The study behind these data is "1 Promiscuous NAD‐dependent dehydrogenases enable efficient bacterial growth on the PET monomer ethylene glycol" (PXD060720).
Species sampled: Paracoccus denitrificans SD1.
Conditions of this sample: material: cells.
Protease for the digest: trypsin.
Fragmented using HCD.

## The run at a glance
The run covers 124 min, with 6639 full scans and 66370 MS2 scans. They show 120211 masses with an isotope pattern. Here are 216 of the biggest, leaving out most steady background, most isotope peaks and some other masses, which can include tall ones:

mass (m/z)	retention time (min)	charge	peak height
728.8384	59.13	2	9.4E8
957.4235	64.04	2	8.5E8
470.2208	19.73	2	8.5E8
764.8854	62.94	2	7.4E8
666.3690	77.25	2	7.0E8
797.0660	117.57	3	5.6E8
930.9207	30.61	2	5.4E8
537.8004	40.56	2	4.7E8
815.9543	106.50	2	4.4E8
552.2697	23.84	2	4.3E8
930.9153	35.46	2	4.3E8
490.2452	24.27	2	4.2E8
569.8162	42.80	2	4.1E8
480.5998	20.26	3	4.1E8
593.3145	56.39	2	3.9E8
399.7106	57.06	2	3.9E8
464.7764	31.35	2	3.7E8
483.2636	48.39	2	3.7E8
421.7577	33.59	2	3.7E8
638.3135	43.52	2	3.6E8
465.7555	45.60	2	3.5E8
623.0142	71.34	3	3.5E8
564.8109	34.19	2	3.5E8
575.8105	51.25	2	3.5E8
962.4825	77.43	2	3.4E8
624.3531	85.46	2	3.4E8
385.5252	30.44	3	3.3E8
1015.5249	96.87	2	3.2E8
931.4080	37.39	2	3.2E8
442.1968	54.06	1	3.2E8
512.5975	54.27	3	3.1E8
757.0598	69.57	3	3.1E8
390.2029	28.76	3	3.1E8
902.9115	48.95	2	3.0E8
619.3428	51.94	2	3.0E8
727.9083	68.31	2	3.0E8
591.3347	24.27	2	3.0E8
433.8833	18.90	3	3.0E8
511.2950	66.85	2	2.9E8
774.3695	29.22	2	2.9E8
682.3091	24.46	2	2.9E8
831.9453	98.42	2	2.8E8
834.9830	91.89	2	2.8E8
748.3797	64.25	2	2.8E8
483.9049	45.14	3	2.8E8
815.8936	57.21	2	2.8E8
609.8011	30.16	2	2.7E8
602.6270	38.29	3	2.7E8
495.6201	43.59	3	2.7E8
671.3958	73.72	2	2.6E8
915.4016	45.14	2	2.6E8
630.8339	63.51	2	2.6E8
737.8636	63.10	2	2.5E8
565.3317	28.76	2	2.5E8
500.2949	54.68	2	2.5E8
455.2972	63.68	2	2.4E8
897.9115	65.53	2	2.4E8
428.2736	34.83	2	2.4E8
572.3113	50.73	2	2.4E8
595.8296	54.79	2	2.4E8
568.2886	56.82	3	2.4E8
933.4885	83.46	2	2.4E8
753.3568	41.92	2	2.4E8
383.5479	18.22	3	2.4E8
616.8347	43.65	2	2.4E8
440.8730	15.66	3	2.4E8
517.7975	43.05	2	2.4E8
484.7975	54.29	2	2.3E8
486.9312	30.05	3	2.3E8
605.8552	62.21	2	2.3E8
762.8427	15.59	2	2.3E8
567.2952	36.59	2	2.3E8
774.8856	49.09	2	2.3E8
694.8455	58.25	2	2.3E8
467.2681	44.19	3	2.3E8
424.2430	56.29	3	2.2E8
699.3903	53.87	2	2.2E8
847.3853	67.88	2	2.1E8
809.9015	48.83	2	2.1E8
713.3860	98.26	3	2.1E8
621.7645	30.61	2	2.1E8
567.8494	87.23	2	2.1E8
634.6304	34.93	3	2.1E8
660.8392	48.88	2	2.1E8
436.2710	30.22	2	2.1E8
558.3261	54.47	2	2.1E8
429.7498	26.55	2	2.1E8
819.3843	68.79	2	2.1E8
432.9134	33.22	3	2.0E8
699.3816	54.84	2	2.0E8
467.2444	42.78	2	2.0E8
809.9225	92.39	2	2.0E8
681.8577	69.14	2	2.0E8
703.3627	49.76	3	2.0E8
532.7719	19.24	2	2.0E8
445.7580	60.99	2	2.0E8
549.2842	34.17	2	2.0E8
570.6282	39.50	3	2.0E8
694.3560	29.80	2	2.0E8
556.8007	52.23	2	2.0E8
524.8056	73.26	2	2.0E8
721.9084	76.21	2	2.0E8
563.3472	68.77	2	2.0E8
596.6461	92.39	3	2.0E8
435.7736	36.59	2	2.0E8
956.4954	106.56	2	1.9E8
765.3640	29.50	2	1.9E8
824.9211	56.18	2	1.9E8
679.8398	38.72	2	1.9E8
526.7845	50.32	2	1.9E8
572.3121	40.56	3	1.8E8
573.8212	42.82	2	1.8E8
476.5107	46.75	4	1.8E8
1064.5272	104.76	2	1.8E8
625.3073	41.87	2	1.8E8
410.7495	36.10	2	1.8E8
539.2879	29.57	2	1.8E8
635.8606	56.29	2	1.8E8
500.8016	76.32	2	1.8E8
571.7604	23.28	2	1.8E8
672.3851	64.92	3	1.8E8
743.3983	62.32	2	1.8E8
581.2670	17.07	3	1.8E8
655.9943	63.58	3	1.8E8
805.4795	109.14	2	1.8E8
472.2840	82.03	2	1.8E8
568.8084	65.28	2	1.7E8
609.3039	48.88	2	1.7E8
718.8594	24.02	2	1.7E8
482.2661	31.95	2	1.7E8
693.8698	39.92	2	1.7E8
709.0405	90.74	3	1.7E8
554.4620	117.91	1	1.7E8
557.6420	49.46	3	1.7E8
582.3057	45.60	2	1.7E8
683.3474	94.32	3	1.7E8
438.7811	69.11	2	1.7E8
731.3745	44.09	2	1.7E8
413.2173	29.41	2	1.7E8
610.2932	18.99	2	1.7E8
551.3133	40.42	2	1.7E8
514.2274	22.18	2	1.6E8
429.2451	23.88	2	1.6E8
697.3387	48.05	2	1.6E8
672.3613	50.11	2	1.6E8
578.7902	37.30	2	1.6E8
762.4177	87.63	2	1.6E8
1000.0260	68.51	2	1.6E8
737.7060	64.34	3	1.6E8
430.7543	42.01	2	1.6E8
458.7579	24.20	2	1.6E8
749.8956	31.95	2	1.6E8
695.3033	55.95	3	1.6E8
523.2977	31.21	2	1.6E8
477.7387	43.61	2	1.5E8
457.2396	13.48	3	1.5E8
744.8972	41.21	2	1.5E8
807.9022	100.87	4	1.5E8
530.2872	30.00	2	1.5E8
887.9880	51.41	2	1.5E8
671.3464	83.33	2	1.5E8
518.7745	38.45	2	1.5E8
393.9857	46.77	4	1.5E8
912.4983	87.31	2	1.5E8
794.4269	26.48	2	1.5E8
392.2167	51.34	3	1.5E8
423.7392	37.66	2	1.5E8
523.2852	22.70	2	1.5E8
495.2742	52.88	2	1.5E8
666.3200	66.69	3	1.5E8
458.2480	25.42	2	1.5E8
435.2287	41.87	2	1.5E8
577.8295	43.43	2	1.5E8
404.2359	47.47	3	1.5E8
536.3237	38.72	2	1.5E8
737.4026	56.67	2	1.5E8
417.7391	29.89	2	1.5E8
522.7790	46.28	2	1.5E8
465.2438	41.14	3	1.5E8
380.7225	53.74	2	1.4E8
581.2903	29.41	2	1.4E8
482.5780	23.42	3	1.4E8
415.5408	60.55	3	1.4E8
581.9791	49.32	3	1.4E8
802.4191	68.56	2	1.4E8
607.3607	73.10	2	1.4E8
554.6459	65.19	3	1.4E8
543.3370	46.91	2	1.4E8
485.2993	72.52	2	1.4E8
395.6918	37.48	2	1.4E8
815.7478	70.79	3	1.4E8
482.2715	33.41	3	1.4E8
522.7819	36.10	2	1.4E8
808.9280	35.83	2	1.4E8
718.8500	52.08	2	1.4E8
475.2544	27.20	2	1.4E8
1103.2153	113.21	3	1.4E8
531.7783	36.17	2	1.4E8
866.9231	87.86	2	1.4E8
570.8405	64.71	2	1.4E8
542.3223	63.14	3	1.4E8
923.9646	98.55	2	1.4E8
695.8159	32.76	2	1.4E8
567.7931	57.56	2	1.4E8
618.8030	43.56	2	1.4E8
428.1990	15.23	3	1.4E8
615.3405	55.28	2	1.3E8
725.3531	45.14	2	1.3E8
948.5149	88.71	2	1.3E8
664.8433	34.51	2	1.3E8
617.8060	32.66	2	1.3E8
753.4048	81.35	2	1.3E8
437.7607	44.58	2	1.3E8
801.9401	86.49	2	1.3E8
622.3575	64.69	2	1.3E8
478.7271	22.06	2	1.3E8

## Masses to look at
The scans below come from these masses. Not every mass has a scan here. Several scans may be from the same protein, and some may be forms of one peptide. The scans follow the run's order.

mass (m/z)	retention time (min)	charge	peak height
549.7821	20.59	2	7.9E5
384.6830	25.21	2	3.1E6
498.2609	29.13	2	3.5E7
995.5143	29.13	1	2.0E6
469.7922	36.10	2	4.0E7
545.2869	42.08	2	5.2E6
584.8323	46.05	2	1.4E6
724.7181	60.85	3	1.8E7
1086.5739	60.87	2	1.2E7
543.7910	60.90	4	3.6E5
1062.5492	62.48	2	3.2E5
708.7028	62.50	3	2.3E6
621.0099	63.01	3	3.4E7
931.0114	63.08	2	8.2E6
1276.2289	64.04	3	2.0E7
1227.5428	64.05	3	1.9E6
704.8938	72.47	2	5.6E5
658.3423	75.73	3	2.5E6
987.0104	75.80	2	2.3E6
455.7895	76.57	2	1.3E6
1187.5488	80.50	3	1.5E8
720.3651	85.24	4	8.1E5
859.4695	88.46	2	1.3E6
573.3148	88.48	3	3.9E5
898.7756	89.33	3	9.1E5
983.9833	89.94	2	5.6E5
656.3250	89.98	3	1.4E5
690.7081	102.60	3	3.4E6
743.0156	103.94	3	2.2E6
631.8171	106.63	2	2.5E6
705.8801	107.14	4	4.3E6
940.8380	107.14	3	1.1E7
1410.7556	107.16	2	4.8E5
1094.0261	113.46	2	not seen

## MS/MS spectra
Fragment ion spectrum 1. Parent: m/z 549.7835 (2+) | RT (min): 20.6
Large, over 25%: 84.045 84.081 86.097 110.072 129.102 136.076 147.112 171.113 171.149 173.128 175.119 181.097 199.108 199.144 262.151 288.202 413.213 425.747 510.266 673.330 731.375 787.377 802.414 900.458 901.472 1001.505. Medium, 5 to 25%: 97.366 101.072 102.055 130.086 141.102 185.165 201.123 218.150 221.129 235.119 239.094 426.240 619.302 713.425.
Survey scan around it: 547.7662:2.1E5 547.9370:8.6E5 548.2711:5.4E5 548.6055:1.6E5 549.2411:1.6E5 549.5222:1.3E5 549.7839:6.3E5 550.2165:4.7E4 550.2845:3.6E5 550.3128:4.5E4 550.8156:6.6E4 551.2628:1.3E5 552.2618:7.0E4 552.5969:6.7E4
Peaks accounted for:
Imm-E-H2O: 84.045
Imm-K-NH3: 84.081
Imm-L/I: 86.097
Imm-E: 102.055
Imm-H: 110.072
y1-H2O: 129.102
y1-NH3: 130.086
Imm-Y: 136.076
y1: 147.112
a2: 171.113
b2-H2O: 181.097
b2: 199.108
int(PH): 235.119
y3: 413.213
y4: 510.266
y5: 673.330
y6: 787.377
y7: 900.458
y8: 1001.505
Putative peptide: PTLNYPHEK [99%]
From: NADH-quinone oxidoreductase subunit I (nuoI, A1B486) (or a close relative)

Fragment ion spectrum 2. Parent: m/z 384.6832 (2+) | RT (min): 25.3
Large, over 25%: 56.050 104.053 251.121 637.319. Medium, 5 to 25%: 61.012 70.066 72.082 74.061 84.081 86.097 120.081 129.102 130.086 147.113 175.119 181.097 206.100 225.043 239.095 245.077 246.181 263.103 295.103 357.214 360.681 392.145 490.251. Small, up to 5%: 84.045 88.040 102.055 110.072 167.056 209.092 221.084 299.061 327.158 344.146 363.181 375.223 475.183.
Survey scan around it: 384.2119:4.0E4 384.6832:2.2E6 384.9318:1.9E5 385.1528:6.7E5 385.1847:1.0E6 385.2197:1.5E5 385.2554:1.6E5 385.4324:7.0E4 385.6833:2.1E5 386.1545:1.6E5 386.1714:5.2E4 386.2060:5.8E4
Peaks accounted for: no ion series assigned
Putative peptide: no peptide assigned

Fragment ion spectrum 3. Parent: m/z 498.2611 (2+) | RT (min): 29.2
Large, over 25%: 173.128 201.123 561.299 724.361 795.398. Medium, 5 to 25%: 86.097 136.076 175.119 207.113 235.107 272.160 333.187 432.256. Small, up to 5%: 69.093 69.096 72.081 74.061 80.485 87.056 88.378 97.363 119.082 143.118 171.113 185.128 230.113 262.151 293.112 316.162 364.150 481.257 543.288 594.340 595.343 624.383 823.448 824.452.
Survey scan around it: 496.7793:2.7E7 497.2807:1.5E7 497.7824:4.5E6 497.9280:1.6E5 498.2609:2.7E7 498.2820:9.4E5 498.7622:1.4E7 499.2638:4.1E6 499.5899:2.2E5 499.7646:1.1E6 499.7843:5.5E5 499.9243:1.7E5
Peaks accounted for:
Imm-V: 72.081
Imm-L/I: 86.097
Imm-Y: 136.076
int(VA-CO): 143.118
int(VA): 171.113
a2: 173.128
y1: 175.119
int(LA): 185.128
b2: 201.123
int(AY-CO): 207.113
int(AY): 235.107
y2: 262.151
b3: 272.160
int(YE): 293.112
y3-NH3: 316.162
y3: 333.187
int(AYE): 364.150
y4: 432.256
y5-H2O: 543.288
y5: 561.299
y6: 724.361
y7: 795.398
Putative peptide: SLAYEVASR [99%]
From: 3-oxoacyl-[acyl-carrier-protein] reductase (Pden_1769, A1B2X2)

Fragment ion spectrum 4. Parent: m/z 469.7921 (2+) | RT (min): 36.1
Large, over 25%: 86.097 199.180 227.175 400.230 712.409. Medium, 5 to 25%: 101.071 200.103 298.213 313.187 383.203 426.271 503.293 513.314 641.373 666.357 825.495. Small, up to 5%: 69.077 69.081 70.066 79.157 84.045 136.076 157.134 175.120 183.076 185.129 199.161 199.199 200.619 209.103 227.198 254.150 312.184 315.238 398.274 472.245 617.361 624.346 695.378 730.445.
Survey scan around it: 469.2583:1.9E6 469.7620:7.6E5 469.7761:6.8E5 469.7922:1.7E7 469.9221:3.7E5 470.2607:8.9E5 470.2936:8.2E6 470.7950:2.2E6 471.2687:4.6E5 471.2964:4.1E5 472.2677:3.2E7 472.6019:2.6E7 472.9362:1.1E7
Peaks accounted for:
Imm-P: 70.066
Imm-Q-NH3: 84.045
Imm-L/I: 86.097
Imm-Q: 101.071
int(LA-CO): 157.134
y1: 175.120
int(LA): 185.129
a2: 199.180
int(AQ): 200.103
y4++: 200.619
b2: 227.175
b3: 298.213
int(LAQ): 313.187
y4-NH3: 383.203
a4: 398.274
y4: 400.230
b4: 426.271
y5: 513.314
y6-NH3: 624.346
y6: 641.373
y7-NH3: 695.378
y7: 712.409
y8: 825.495
Putative peptide: ILAQIPAGR [99%]
From: 3-oxoacyl-[acyl-carrier-protein] reductase (Pden_1769, A1B2X2)

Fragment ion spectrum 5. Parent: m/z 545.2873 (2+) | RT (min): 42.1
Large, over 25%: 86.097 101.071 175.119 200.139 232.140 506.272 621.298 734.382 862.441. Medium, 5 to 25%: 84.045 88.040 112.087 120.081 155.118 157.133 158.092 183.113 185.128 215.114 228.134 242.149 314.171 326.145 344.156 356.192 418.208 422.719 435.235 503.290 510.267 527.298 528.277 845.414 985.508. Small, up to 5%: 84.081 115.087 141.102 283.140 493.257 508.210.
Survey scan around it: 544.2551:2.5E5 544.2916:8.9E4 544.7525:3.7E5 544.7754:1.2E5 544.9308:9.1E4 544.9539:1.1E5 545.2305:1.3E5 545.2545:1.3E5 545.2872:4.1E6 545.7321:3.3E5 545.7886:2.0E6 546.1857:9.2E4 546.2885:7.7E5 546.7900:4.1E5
Peaks accounted for:
Imm-Q-NH3: 84.045
Imm-L/I: 86.097
Imm-D: 88.040
Imm-Q: 101.071
Imm-R-NH3: 112.087
y1-NH3: 158.092
y1: 175.119
a2: 200.139
b2: 228.134
int(LQ): 242.149
b3: 356.192
y3-NH3: 418.208
y7-H2O++: 422.719
y3: 435.235
y4: 506.272
y5: 621.298
y6: 734.382
y7-NH3: 845.414
y7: 862.441
Putative peptide: NLQLDAPYR [99%]
From: NADH-quinone oxidoreductase subunit I (nuoI, A1B486) (or a close relative)

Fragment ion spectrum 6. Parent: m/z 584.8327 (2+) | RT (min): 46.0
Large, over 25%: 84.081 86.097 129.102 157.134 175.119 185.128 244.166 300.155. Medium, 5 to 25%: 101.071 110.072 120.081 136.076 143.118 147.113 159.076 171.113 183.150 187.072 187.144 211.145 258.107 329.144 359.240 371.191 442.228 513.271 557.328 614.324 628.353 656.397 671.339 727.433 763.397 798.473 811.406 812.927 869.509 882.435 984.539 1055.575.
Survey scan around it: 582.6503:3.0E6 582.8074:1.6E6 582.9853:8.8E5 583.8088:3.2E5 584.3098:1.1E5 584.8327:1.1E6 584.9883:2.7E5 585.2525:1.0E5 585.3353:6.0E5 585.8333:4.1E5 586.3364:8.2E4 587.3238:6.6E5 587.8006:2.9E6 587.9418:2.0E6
Peaks accounted for:
Imm-K-NH3: 84.081
Imm-L/I: 86.097
y1-H2O: 129.102
int(AV-CO): 143.118
y1: 147.113
a2: 157.134
int(AD-CO): 159.076
int(AV): 171.113
int(LP-CO): 183.150
b2: 185.128
int(AD): 187.072
int(LP): 211.145
y2: 244.166
int(ADA): 258.107
b3: 300.155
int(ADAA): 329.144
b4: 371.191
b5: 442.228
b6: 513.271
y5: 557.328
y6: 656.397
y7: 727.433
y8: 798.473
y9: 869.509
y10: 984.539
y11: 1055.575
Putative peptide: LADAAAVEALPK [99%]
From: 3-oxoacyl-[acyl-carrier-protein] reductase (Pden_1769, A1B2X2)

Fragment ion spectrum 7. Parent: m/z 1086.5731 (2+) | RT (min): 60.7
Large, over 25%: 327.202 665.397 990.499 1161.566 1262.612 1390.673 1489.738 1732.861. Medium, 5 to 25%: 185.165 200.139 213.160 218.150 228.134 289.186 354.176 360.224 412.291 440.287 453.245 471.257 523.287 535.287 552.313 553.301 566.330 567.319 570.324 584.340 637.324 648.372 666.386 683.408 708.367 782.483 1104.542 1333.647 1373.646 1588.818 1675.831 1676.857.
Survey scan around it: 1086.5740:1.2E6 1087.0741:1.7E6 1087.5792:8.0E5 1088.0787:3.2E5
Peaks accounted for:
a2: 185.165
y2-H2O: 200.139
b2: 213.160
y2: 218.150
int(NI): 228.134
y3: 289.186
b3: 327.202
int(PGQA): 354.176
y4: 360.224
a4: 412.291
b4: 440.287
y5: 523.287
b6-H2O: 566.330
b6-NH3: 567.319
b6: 584.340
y6: 637.324
b7-H2O: 665.397
b7-NH3: 666.386
b7: 683.408
y7: 708.367
b8: 782.483
y10: 990.499
y11: 1104.542
y12: 1161.566
y13: 1262.612
y14: 1333.647
y15-NH3: 1373.646
y15: 1390.673
y16: 1489.738
y17: 1588.818
y18: 1675.831
y19: 1732.861
Putative peptide: IVNIGSVVGATGNPGQANYAAAK [99%]
From: 3-oxoacyl-[acyl-carrier-protein] reductase (Pden_1769, A1B2X2)

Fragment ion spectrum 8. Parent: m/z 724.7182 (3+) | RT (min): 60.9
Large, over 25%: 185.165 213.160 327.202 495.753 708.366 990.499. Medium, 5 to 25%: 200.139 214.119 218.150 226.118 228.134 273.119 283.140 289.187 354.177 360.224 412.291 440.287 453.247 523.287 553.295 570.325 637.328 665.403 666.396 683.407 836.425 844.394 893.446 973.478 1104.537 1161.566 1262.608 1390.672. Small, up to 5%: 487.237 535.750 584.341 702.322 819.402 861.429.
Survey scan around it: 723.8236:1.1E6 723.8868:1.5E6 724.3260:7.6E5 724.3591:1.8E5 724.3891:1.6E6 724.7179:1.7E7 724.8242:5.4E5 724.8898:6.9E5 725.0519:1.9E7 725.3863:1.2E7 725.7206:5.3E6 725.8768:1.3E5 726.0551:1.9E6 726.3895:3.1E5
Same neutral mass as scan 7, in a different charge state and at about the same time. Shared peaks include that scan's y5, y6, y7, y10, y11, y12, y13 and y15.
Peaks accounted for:
a2: 185.165
y2-H2O: 200.139
b2: 213.160
int(VN): 214.119
y2: 218.150
int(NI): 228.134
int(TGN): 273.119
int(PGQ): 283.140
y3: 289.187
b3: 327.202
int(PGQA): 354.177
y4: 360.224
a4: 412.291
b4: 440.287
y10-NH3++: 487.237
y10++: 495.753
y5: 523.287
b6: 584.341
y6: 637.328
b7-H2O: 665.403
b7: 683.407
y7: 708.366
y8-NH3: 819.402
y8: 836.425
y9: 893.446
y10-NH3: 973.478
y10: 990.499
y11: 1104.537
y12: 1161.566
y13: 1262.608
y15: 1390.672
Putative peptide: IVNIGSVVGATGNPGQANYAAAK [99%]
From: 3-oxoacyl-[acyl-carrier-protein] reductase (Pden_1769, A1B2X2)

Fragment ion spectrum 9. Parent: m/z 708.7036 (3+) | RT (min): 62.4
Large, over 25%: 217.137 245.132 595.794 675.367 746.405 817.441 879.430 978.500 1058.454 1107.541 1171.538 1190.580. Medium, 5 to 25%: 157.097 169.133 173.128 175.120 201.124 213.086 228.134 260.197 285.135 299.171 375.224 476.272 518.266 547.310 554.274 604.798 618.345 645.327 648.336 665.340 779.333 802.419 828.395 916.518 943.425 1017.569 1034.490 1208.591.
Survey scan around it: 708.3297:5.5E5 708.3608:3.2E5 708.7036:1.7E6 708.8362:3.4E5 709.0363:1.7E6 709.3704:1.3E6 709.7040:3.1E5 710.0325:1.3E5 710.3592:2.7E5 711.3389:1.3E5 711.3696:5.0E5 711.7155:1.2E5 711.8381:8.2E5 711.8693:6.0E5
Peaks accounted for:
b2: 157.097
int(LS-CO): 173.128
int(LS): 201.124
b3: 228.134
y2: 260.197
b4: 299.171
y3: 375.224
y4: 476.272
y5: 547.310
b12++: 554.274
b13-H2O++: 595.794
b13++: 604.798
y6: 618.345
b14-H2O++: 645.327
y7: 675.367
y8: 746.405
y9: 817.441
b10: 879.430
b11: 978.500
b12: 1107.541
b13-H2O: 1190.580
b13: 1208.591
Putative peptide: GVAALSGHDAVETVAAGAATDLK [99%]
From: 2,5-dioxopentanoate dehydrogenase (Pden_4665, A1BB32)
Another precursor seems to contribute: IMIDDYFQGGTR/2 at m/z 708.33, with y1 175.120, b2 245.132, y5 518.266, y6 665.340, y7 828.395, y8 943.425, y9 1058.454, y10 1171.538

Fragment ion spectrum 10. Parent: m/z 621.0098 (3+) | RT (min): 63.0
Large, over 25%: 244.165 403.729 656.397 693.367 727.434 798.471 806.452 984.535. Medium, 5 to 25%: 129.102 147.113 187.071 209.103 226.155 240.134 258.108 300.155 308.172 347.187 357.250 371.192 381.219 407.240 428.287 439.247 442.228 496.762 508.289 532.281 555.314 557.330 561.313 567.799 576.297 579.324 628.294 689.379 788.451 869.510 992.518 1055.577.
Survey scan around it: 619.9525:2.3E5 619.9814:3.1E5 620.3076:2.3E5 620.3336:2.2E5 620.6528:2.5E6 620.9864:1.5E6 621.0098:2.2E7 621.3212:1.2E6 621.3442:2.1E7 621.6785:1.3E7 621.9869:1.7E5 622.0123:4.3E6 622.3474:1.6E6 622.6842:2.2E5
Against scan 6, the neutral mass is about 692.36 Da heavier. Recurring here: scan 6's y2, y5, y6, y7, y8, y9, y10 and y11. Shifted by that mass: scan 6's b3 to 992.518 (b10 here).
Peaks accounted for:
y1-H2O: 129.102
y1: 147.113
int(AD): 187.071
b2: 209.103
y2-H2O: 226.155
y2: 244.165
int(ADA): 258.108
int(LAD): 300.155
b3: 308.172
b7++: 347.187
y3: 357.250
int(LADA): 371.192
b8++: 403.729
b4: 407.240
y4: 428.287
b9++: 439.247
b10++: 496.762
b5: 508.289
b11++: 532.281
y5: 557.330
b6-H2O: 561.313
b12++: 567.799
b6: 579.324
y6: 656.397
b7: 693.367
y7: 727.434
y8: 798.471
b8: 806.452
y9: 869.510
y10: 984.535
b10: 992.518
y11: 1055.577
Putative peptide: AHVVTANLADAAAVEALPK [99%]
From: 3-oxoacyl-[acyl-carrier-protein] reductase (Pden_1769, A1B2X2)

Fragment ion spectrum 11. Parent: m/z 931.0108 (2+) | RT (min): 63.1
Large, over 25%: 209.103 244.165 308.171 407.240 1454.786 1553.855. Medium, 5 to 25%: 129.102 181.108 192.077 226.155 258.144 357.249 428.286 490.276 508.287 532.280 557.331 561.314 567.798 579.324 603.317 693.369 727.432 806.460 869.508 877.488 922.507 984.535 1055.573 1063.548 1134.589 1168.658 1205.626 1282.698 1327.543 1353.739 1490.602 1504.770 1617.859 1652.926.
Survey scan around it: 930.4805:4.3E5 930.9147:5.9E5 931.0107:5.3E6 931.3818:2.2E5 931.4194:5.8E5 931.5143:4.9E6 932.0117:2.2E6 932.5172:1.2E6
Same neutral mass as scan 10, in a different charge state and at about the same time. Recurring here: scan 10's y2, y3, y4, y5, y7, y9, y10 and y11.
Peaks accounted for:
y1-H2O: 129.102
a2: 181.108
b2: 209.103
y2-H2O: 226.155
y2: 244.165
b3: 308.171
y3: 357.249
b4: 407.240
y4: 428.286
b5-H2O: 490.276
b5: 508.287
b11++: 532.280
y5: 557.331
b6-H2O: 561.314
b12++: 567.798
b6: 579.324
b13++: 603.317
b7: 693.369
y7: 727.432
y9: 869.508
b9: 877.488
parent-NH3++: 922.507
y10: 984.535
y11: 1055.573
b11: 1063.548
b12: 1134.589
y12: 1168.658
b13: 1205.626
y13: 1282.698
y14: 1353.739
y15: 1454.786
b16: 1504.770
y16: 1553.855
b17: 1617.859
y17: 1652.926
Putative peptide: AHVVTANLADAAAVEALPK [99%]
From: 3-oxoacyl-[acyl-carrier-protein] reductase (Pden_1769, A1B2X2)

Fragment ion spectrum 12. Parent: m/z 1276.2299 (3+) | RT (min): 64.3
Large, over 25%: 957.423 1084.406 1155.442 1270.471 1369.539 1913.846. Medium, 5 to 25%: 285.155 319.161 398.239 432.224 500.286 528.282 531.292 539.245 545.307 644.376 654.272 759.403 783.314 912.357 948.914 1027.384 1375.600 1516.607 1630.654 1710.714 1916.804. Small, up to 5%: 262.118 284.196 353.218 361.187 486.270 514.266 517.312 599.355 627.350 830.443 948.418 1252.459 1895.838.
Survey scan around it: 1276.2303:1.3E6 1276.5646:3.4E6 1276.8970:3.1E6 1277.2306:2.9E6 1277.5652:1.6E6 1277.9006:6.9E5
Peaks accounted for: no ion series assigned
Putative peptide: unassigned

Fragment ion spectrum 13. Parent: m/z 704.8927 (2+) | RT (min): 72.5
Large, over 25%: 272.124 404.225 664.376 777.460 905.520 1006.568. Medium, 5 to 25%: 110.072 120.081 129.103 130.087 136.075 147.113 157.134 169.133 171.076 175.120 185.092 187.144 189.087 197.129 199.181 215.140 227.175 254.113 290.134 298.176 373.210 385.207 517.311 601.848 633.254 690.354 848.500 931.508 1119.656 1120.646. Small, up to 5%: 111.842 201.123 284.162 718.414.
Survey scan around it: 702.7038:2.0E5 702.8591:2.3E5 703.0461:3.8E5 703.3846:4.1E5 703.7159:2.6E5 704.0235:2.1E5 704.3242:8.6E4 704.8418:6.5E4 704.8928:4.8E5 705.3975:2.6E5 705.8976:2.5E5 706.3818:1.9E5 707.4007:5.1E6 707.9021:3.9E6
Peaks accounted for:
Imm-F: 120.081
b2-H2O: 171.076
y1: 175.120
int(TL-CO): 187.144
b2: 189.087
int(TL-H2O): 197.129
int(TL): 215.140
b3-H2O: 272.124
b3: 290.134
int(TLTG): 373.210
b4-H2O: 385.207
y4: 404.225
y5: 517.311
y12-H2O++: 601.848
y6: 664.376
y7: 777.460
y8: 848.500
y9: 905.520
y10: 1006.568
y11: 1119.656
Putative peptide: TSTLTGALFIGATR [99%]
From: 2,5-dioxopentanoate dehydrogenase (Pden_4665, A1BB32)

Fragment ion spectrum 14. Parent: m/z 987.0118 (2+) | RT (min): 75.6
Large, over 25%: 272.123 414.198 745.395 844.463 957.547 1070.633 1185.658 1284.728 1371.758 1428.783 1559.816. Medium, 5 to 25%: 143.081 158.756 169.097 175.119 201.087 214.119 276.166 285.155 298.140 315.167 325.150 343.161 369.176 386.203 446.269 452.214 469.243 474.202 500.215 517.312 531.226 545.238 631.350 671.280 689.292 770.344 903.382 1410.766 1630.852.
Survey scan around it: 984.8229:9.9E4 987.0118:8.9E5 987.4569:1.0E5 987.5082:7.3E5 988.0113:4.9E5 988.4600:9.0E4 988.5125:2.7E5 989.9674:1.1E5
Peaks accounted for:
b2: 143.081
y1: 175.119
int(AE): 201.087
b3: 214.119
int(AAE): 272.123
y2: 276.166
a4: 315.167
b4-H2O: 325.150
b4: 343.161
a5: 386.203
b5: 414.198
y4: 446.269
y5: 517.312
b6: 545.238
y6: 631.350
b8-H2O: 671.280
b8: 689.292
y7: 745.395
b9-H2O: 770.344
y8: 844.463
b10: 903.382
y9: 957.547
y10: 1070.633
y11: 1185.658
y12: 1284.728
y13: 1371.758
y14-H2O: 1410.766
y14: 1428.783
y15: 1559.816
y16: 1630.852
Putative peptide: AAAEAMGSVDILVNNAGITR [99%]
From: 3-oxoacyl-[acyl-carrier-protein] reductase (Pden_1769, A1B2X2)

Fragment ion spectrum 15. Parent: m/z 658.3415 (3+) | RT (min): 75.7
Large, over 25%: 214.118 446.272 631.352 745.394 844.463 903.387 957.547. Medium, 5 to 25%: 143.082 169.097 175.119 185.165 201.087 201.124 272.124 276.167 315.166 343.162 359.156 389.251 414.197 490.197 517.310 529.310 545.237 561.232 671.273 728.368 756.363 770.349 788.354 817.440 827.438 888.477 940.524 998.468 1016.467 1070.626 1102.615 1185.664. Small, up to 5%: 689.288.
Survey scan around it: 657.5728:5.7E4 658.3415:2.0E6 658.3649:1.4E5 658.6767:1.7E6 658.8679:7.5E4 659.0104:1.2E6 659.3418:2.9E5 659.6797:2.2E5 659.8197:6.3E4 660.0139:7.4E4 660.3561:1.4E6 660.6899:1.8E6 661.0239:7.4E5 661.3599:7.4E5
Same neutral mass as scan 14, in a different charge state and at about the same time. Shared peaks include scan 14's y4, y5, y6, y7, y8, y9, y10 and y11.
Peaks accounted for:
b2: 143.082
y1: 175.119
int(AE): 201.087
b3: 214.118
int(AAE): 272.124
y2: 276.167
b4: 343.162
int(GSVD): 359.156
y3: 389.251
b5: 414.197
y4: 446.272
y5: 517.310
b6: 545.237
y6: 631.352
b8: 689.288
y7-NH3: 728.368
y7: 745.394
b9-H2O: 770.349
b9: 788.354
y8-NH3: 827.438
y8: 844.463
b10: 903.387
y9-NH3: 940.524
y9: 957.547
b11-H2O: 998.468
b11: 1016.467
y10: 1070.626
y11: 1185.664
Putative peptide: AAAEAMGSVDILVNNAGITR [95%]
From: 3-oxoacyl-[acyl-carrier-protein] reductase (Pden_1769, A1B2X2)
Another precursor seems to contribute: VNTLAEDLATLR/2 at m/z 658.36, with b3 315.166, y7 817.440, y8 888.477, y10 1102.615

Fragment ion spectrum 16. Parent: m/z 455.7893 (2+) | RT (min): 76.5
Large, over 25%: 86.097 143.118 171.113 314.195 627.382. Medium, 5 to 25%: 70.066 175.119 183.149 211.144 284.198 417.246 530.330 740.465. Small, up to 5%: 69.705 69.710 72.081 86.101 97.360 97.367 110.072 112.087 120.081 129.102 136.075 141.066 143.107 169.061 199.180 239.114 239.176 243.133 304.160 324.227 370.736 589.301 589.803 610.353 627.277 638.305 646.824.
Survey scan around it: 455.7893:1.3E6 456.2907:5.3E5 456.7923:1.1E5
Peaks accounted for:
Imm-P: 70.066
Imm-L/I: 86.097
Imm-R-NH3: 112.087
a2: 143.118
b2: 171.113
y1: 175.119
int(LP-CO): 183.149
int(LP): 211.144
int(LE): 243.133
b3: 284.198
y2: 304.160
y5++: 314.195
int(LLP): 324.227
y6++: 370.736
y3: 417.246
y4: 530.330
y5-NH3: 610.353
y5: 627.382
y6: 740.465
Putative peptide: GLLPLLER [99%]
From: 2,5-dioxopentanoate dehydrogenase (Pden_4665, A1BB32)

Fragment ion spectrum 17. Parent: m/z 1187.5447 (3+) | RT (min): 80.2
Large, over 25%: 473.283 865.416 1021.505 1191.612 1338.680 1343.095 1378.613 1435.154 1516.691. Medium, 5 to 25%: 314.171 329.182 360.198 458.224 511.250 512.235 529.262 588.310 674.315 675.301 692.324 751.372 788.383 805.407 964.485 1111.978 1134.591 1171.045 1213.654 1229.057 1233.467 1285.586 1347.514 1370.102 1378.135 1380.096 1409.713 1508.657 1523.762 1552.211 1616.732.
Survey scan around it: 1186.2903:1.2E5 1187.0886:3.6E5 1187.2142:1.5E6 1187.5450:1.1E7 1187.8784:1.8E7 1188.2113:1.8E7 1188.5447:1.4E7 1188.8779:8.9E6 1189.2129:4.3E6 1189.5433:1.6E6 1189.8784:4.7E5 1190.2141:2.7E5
Peaks accounted for: no ion series assigned
Putative peptide: not identified
Some peaks fit a peptide that may have been co-isolated: TNLEAYIANNDRDSNETDNAFGIGVNYDLGGAR/3 at m/z 1187.21, with b3 329.182, y4 360.198, b4 458.224, y5 473.283, b5 529.262, y6 588.310, b6 692.324, y7 751.372, b7 805.407, y8 865.416, y9 964.485, y10 1021.505, y11 1134.591, y12 1191.612, y13 1338.680, y14 1409.713, y15 1523.762

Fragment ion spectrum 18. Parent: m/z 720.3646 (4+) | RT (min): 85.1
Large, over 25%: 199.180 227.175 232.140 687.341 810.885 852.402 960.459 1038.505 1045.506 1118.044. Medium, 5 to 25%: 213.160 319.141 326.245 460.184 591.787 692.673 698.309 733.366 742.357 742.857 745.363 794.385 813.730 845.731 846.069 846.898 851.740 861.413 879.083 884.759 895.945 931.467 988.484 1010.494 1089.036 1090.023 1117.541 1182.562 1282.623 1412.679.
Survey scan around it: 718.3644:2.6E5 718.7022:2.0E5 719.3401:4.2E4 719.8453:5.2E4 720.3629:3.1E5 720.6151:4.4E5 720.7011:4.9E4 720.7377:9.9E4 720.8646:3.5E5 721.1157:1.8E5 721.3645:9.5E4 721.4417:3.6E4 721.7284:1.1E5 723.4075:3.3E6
Peaks accounted for:
a2: 199.180
int(LV): 213.160
b2: 227.175
y2: 232.140
b3: 326.245
y12++: 591.787
y7: 687.341
y21+++: 692.673
y15++: 742.357
y15++ isotope: 742.857
y23+++: 745.363
y24+++: 794.385
y16++: 810.885
y26+++: 851.740
y27+++: 884.759
y18++: 895.945
y9: 931.467
y19++: 960.459
y10: 988.484
y21++: 1038.505
y11: 1045.506
y22++: 1089.036
y23++: 1117.541
y23++ isotope: 1118.044
y12: 1182.562
y14: 1412.679
Putative peptide: ILVN(+0.98)GFGTGVEVAHAMVHGGPFPATADGR [80%] / ILVNGFGTGVEVAHAMVHGGPFPATADGR at M+1 [10%]
A deamidated peptide is hard to tell from a heavier isotope of the unmodified one.
From: 2,5-dioxopentanoate dehydrogenase (Pden_4665, A1BB32)

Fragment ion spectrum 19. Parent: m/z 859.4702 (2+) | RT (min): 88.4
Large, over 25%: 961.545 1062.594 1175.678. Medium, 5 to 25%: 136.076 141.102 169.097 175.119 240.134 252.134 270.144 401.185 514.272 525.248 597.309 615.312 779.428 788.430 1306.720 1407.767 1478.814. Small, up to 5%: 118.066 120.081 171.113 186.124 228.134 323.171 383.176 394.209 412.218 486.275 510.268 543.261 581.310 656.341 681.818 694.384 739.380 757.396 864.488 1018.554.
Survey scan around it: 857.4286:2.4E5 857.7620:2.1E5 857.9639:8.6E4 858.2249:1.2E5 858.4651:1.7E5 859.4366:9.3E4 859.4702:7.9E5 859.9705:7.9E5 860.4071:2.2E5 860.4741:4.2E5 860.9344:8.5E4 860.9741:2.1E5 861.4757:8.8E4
Peaks accounted for:
Imm-Y: 136.076
int(AP-CO): 141.102
int(AP): 169.097
int(GI): 171.113
y1: 175.119
b3: 240.134
int(PAT-H2O): 252.134
int(PAT): 270.144
b5-H2O: 394.209
int(PATM): 401.185
b5: 412.218
y4: 510.268
int(PATML): 514.272
b6-H2O: 525.248
b6: 543.261
y5: 581.310
int(PATMLT): 615.312
b7: 656.341
y6: 694.384
b8-H2O: 739.380
b8: 757.396
y15-H2O++: 779.428
y15++: 788.430
y8: 864.488
y9: 961.545
y10: 1062.594
y11: 1175.678
y12: 1306.720
y13: 1407.767
y14: 1478.814
Putative peptide: AAPATMLTPGILAAYTR [99%]
From: 2,5-dioxopentanoate dehydrogenase (Pden_4665, A1BB32)

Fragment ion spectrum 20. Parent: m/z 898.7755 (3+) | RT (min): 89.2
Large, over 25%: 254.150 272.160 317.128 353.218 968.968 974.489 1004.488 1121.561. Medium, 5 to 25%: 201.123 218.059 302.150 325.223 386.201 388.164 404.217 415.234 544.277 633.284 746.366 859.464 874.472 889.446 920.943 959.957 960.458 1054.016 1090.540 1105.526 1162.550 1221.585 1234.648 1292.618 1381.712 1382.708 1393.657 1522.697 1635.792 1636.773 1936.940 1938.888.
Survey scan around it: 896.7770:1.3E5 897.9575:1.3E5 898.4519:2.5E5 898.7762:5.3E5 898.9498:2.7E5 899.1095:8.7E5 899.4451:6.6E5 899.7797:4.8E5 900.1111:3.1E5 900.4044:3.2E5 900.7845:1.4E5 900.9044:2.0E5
Peaks accounted for:
int(TV): 201.123
int(NC): 218.059
b3-H2O: 254.150
b3: 272.160
int(PGF): 302.150
int(VNC): 317.128
b4-H2O: 353.218
y3-H2O: 386.201
int(NCVA): 388.164
y3: 404.217
int(PGFI): 415.234
int(PGFIE): 544.277
y5: 633.284
y6: 746.366
y7: 874.472
y17-H2O++: 959.957
y17-NH3++: 960.458
y17++: 968.968
y18++: 1004.488
y19++: 1054.016
y9: 1090.540
y20++: 1105.526
y21++: 1162.550
y10: 1221.585
y11: 1292.618
y12: 1393.657
y13: 1522.697
y14: 1635.792
y17: 1936.940
Putative peptide: GITVNCVAPGFIETAMTDKLNDEQK [90%]
From: 3-oxoacyl-[acyl-carrier-protein] reductase (Pden_1769, A1B2X2)

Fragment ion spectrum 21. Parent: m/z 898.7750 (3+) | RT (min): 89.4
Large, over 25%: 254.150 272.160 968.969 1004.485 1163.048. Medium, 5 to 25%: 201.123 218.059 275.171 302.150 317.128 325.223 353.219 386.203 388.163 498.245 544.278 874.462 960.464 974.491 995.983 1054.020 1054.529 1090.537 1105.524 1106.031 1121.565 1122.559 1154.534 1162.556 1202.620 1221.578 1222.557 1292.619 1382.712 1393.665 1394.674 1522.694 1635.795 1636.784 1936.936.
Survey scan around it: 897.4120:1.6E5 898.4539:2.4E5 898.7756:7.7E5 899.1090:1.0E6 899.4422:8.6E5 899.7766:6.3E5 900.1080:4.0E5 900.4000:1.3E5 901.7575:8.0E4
The same precursor as scan 20 and at about the same time. The peaks in common include that scan's y13, y14, y17, y17++, y18++, y19++, y20++ and y21++.
Peaks accounted for:
int(TV): 201.123
int(NC): 218.059
b3-H2O: 254.150
b3: 272.160
y2: 275.171
int(PGF): 302.150
int(VNC): 317.128
b4-H2O: 353.219
y3-H2O: 386.203
int(NCVA): 388.163
int(PGFIE): 544.278
y7: 874.462
y17-NH3++: 960.464
y17++: 968.969
y18-NH3++: 995.983
y18++: 1004.485
y19++: 1054.020
y19++ isotope: 1054.529
y9: 1090.537
y20++: 1105.524
y20++ isotope: 1106.031
y21++: 1162.556
y21++ isotope: 1163.048
y10: 1221.578
y11: 1292.619
y12: 1393.665
y12 isotope: 1394.674
y13: 1522.694
y14: 1635.795
y17: 1936.936
Putative peptide: GITVNCVAPGFIETAMTDKLNDEQK [90%]
From: 3-oxoacyl-[acyl-carrier-protein] reductase (Pden_1769, A1B2X2)

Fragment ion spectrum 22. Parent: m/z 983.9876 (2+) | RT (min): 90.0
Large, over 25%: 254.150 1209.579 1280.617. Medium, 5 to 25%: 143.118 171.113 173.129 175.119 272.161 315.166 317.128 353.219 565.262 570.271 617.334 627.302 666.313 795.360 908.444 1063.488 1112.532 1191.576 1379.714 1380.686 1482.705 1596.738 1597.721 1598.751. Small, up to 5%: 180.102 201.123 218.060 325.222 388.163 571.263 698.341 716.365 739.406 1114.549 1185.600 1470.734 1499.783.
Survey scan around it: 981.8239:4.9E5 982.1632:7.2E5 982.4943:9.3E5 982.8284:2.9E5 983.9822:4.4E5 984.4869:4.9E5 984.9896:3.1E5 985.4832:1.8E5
Against scan 21, the neutral mass is about 727.34 Da lighter. The peaks in common include scan 21's b3. Shifted by that mass: that scan's y12 to 666.313 (y6 here), y13 to 795.360 (y7 here), y14 to 908.444 (y8 here), y17 to 1209.579 (y11 here).
Peaks accounted for:
a2: 143.118
b2: 171.113
int(TV-CO): 173.129
int(TV): 201.123
int(NC): 218.060
b3-H2O: 254.150
b3: 272.161
int(TVN): 315.166
int(VNC): 317.128
b4-H2O: 353.219
int(NCVA): 388.163
y5: 565.262
b6-H2O: 570.271
b6-NH3: 571.263
y6: 666.313
y7: 795.360
y8: 908.444
y10: 1112.532
y11-H2O: 1191.576
y11: 1209.579
y12: 1280.617
y13: 1379.714
y14: 1482.705
y15: 1596.738
Putative peptide: GITVNCVAPGFIETAMTDK [90%]
From: 3-oxoacyl-[acyl-carrier-protein] reductase (Pden_1769, A1B2X2)

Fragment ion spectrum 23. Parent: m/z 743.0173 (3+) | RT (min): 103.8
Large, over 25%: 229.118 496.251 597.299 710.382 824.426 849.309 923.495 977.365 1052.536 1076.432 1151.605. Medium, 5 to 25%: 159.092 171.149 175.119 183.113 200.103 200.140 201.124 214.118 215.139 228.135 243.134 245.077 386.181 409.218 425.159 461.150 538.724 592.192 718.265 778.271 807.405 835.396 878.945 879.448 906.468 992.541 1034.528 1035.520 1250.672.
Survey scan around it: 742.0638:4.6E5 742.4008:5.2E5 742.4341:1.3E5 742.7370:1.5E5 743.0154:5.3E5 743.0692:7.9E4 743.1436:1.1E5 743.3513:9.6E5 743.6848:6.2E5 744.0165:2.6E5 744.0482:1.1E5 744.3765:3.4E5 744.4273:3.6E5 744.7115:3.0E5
Peaks accounted for:
Imm-W: 159.092
y1: 175.119
int(AQ): 200.103
int(QV-CO): 200.140
int(VE-CO): 201.124
int(VN): 214.118
int(LT): 215.139
int(QV): 228.135
int(VE): 229.118
int(DE): 245.077
int(WAQ): 386.181
y3: 409.218
int(SDEE): 461.150
y4: 496.251
b5: 592.192
y5: 597.299
y6: 710.382
b6: 778.271
y7-NH3: 807.405
y7: 824.426
b7: 849.309
y8-NH3: 906.468
y8: 923.495
b8: 977.365
y9-H2O: 1034.528
y9: 1052.536
b9: 1076.432
y10: 1151.605
y11: 1250.672
Putative peptide: MSDEEWAQVVEVNLTSSFR [99%]
From: 3-oxoacyl-[acyl-carrier-protein] reductase (Pden_1769, A1B2X2)

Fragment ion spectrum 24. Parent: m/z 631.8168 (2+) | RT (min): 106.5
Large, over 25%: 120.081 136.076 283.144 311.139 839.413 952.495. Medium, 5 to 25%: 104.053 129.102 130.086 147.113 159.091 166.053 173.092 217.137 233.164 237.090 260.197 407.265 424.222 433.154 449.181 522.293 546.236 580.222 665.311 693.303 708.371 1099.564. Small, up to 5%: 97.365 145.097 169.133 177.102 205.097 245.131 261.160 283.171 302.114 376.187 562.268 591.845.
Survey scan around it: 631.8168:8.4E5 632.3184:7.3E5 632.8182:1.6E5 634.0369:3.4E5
Peaks accounted for:
Imm-M: 104.053
Imm-F: 120.081
y1-H2O: 129.102
y1-NH3: 130.086
Imm-Y: 136.076
y1: 147.113
Imm-W: 159.091
int(LM-CO): 217.137
int(FL-CO): 233.164
int(LM): 245.131
y2: 260.197
int(FL): 261.160
a2: 283.144
int(WD): 302.114
b2: 311.139
int(DFI): 376.187
y3: 407.265
b3: 424.222
int(MWD): 433.154
int(WDF): 449.181
y4: 522.293
int(LMWD): 546.236
int(WDFI): 562.268
int(MWDF): 580.222
y5: 708.371
y6: 839.413
y7: 952.495
y8: 1099.564
Putative peptide: YFLMWDFIK [99%]
From: NADH-quinone oxidoreductase subunit I (nuoI, A1B486) (or a close relative)

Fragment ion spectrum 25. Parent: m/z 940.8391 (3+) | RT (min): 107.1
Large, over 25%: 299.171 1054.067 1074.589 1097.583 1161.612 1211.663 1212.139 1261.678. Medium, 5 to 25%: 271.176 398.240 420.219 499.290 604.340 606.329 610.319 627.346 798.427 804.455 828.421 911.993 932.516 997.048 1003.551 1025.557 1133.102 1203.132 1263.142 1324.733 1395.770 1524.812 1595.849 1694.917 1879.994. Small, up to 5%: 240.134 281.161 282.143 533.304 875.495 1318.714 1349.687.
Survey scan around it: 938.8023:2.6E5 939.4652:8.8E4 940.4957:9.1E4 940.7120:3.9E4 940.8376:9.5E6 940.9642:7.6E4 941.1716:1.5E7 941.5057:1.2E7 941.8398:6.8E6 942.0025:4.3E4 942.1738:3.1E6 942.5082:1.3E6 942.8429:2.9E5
Peaks accounted for:
a3: 271.176
b3-H2O: 281.161
b3-NH3: 282.143
b3: 299.171
b4: 398.240
y4: 420.219
b5: 499.290
y5: 533.304
y6: 604.340
y13++: 606.329
b7-NH3: 610.319
b7: 627.346
y17++: 798.427
y8: 804.455
b10: 828.421
y9: 875.495
y20++: 911.993
y10: 932.516
y22++: 997.048
y11: 1003.551
y23++: 1025.557
y24++: 1054.067
y12: 1074.589
y25++: 1097.583
y26++: 1133.102
y27++: 1161.612
y28-H2O++: 1203.132
y28++: 1212.139
y29++: 1261.678
y14: 1324.733
y15: 1395.770
y16: 1524.812
y17: 1595.849
y18: 1694.917
y21: 1879.994
Putative peptide: NALVTGASGGIGGAVAEALHAAGATVALSGTR [99%]
From: 3-oxoacyl-[acyl-carrier-protein] reductase (Pden_1769, A1B2X2)

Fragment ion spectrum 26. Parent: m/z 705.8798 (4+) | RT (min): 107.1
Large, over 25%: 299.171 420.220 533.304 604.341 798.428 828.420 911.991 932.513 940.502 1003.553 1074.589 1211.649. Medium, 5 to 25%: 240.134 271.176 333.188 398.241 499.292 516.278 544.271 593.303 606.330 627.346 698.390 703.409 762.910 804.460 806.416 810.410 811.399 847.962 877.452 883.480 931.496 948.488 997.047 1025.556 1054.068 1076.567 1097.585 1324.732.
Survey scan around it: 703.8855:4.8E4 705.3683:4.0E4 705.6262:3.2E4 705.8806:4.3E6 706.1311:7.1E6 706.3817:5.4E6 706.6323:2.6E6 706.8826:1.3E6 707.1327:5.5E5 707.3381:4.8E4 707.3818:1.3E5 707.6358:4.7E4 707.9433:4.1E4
The same neutral mass as scan 25, at another charge and at about the same time. Recurring here: that scan's y13++, y14, y17++, y20++, y22++, y23++, y24++ and y25++.
Peaks accounted for:
a3: 271.176
b3: 299.171
y3: 333.188
b4: 398.241
y4: 420.220
b5: 499.292
y5-NH3: 516.278
y5: 533.304
y6: 604.341
y13++: 606.330
b7: 627.346
y15++: 698.390
y7: 703.409
y16++: 762.910
y17++: 798.428
y8: 804.460
b10-H2O: 810.410
b10-NH3: 811.399
b10: 828.420
y18++: 847.962
y19++: 883.480
y20++: 911.991
y21-H2O++: 931.496
y10: 932.513
y21++: 940.502
y22++: 997.047
y11: 1003.553
y23++: 1025.556
y24++: 1054.068
y12: 1074.589
y25++: 1097.585
y13: 1211.649
y14: 1324.732
Putative peptide: NALVTGASGGIGGAVAEALHAAGATVALSGTR [99%]
From: 3-oxoacyl-[acyl-carrier-protein] reductase (Pden_1769, A1B2X2)

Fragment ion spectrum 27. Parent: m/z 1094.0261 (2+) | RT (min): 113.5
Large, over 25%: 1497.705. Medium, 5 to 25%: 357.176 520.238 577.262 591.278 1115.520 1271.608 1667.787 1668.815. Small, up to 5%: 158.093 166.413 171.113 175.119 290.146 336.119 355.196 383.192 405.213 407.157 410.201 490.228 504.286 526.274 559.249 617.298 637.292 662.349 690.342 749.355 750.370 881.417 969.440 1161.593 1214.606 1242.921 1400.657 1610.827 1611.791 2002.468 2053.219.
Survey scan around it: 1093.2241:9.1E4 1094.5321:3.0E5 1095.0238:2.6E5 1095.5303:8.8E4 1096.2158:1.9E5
Peaks accounted for:
y1-NH3: 158.093
b2: 171.113
y1: 175.119
y2: 290.146
int(DYG): 336.119
b4: 357.176
int(PEGV): 383.192
int(ADYG): 407.157
y4: 490.228
b5: 520.238
b6-H2O: 559.249
b6: 577.262
y5: 637.292
a7: 662.349
b7: 690.342
y13++: 749.355
y6: 750.370
y7: 881.417
y9: 1115.520
y11: 1271.608
y12: 1400.657
y13: 1497.705
Putative peptide: AVADYGLPEGVFSMIFAEDR [99%]
From: 2,5-dioxopentanoate dehydrogenase (Pden_4665, A1BB32)

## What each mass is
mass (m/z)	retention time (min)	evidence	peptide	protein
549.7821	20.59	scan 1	PTLNYPHEK	nuoI (or a close relative)
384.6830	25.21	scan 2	not assigned	-
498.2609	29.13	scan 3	SLAYEVASR	3-oxoacyl-[acyl-carrier-protein] reductase (A1B2X2)
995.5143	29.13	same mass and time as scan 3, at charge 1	SLAYEVASR	3-oxoacyl-[acyl-carrier-protein] reductase (A1B2X2)
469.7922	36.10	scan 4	ILAQIPAGR	3-oxoacyl-[acyl-carrier-protein] reductase (A1B2X2)
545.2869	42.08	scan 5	NLQLDAPYR	nuoI (or a close relative)
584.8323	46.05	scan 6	LADAAAVEALPK	3-oxoacyl-[acyl-carrier-protein] reductase (A1B2X2)
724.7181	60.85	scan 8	IVNIGSVVGATGNPGQANYAAAK	3-oxoacyl-[acyl-carrier-protein] reductase (A1B2X2)
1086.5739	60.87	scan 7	IVNIGSVVGATGNPGQANYAAAK	3-oxoacyl-[acyl-carrier-protein] reductase (A1B2X2)
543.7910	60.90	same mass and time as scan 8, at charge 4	IVNIGSVVGATGNPGQANYAAAK	3-oxoacyl-[acyl-carrier-protein] reductase (A1B2X2)
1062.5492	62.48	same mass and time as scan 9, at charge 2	GVAALSGHDAVETVAAGAATDLK	2,5-dioxopentanoate dehydrogenase (A1BB32)
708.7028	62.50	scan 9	GVAALSGHDAVETVAAGAATDLK	2,5-dioxopentanoate dehydrogenase (A1BB32)
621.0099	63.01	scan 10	AHVVTANLADAAAVEALPK	3-oxoacyl-[acyl-carrier-protein] reductase (A1B2X2)
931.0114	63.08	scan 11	AHVVTANLADAAAVEALPK	3-oxoacyl-[acyl-carrier-protein] reductase (A1B2X2)
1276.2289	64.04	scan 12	not assigned	-
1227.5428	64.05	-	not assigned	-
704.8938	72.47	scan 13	TSTLTGALFIGATR	2,5-dioxopentanoate dehydrogenase (A1BB32)
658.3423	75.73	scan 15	AAAEAMGSVDILVNNAGITR	3-oxoacyl-[acyl-carrier-protein] reductase (A1B2X2)
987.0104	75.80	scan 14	AAAEAMGSVDILVNNAGITR	3-oxoacyl-[acyl-carrier-protein] reductase (A1B2X2)
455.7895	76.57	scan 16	GLLPLLER	2,5-dioxopentanoate dehydrogenase (A1BB32)
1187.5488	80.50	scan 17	not assigned	-
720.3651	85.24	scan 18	ILVN(+0.98)GFGTGVEVAHAMVHGGPFPATADGR (uncertain)	2,5-dioxopentanoate dehydrogenase (A1BB32)
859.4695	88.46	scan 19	AAPATMLTPGILAAYTR	2,5-dioxopentanoate dehydrogenase (A1BB32)
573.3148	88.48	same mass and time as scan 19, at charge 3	AAPATMLTPGILAAYTR	2,5-dioxopentanoate dehydrogenase (A1BB32)
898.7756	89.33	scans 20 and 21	GITVNCVAPGFIETAMTDKLNDEQK	3-oxoacyl-[acyl-carrier-protein] reductase (A1B2X2)
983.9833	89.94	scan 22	GITVNCVAPGFIETAMTDK	3-oxoacyl-[acyl-carrier-protein] reductase (A1B2X2)
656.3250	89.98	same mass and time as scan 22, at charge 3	GITVNCVAPGFIETAMTDK	3-oxoacyl-[acyl-carrier-protein] reductase (A1B2X2)
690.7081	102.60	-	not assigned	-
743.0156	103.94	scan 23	MSDEEWAQVVEVNLTSSFR	3-oxoacyl-[acyl-carrier-protein] reductase (A1B2X2)
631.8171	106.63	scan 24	YFLMWDFIK	nuoI (or a close relative)
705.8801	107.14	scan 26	NALVTGASGGIGGAVAEALHAAGATVALSGTR	3-oxoacyl-[acyl-carrier-protein] reductase (A1B2X2)
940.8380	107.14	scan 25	NALVTGASGGIGGAVAEALHAAGATVALSGTR	3-oxoacyl-[acyl-carrier-protein] reductase (A1B2X2)
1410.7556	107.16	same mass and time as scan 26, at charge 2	NALVTGASGGIGGAVAEALHAAGATVALSGTR	3-oxoacyl-[acyl-carrier-protein] reductase (A1B2X2)
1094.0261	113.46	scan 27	AVADYGLPEGVFSMIFAEDR	2,5-dioxopentanoate dehydrogenase (A1BB32)

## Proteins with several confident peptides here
- Scans 1, 5 and 24: 3 peptides of NADH-quinone oxidoreductase subunit I (nuoI, A1B486). These scans cover residues 11-19, 33-41 and 155-163 of its 163 residues. Each could also come from a close relative.
- Scans 3, 4, 6, 7, 8, 10, 11, 14, 15, 20, 21, 22, 23, 25 and 26: 10 peptides of 3-oxoacyl-[acyl-carrier-protein] reductase (Pden_1769, A1B2X2). These scans cover residues 8-39, 54-92, 99-117, 134-156, 165-198 and 201-209 of its 245 residues.
- Scans 9, 13, 16, 18, 19 and 27: 6 peptides of 2,5-dioxopentanoate dehydrogenase (Pden_4665, A1BB32). These scans cover residues 2-15, 205-224, 332-371, 437-444 and 449-477 of its 524 residues.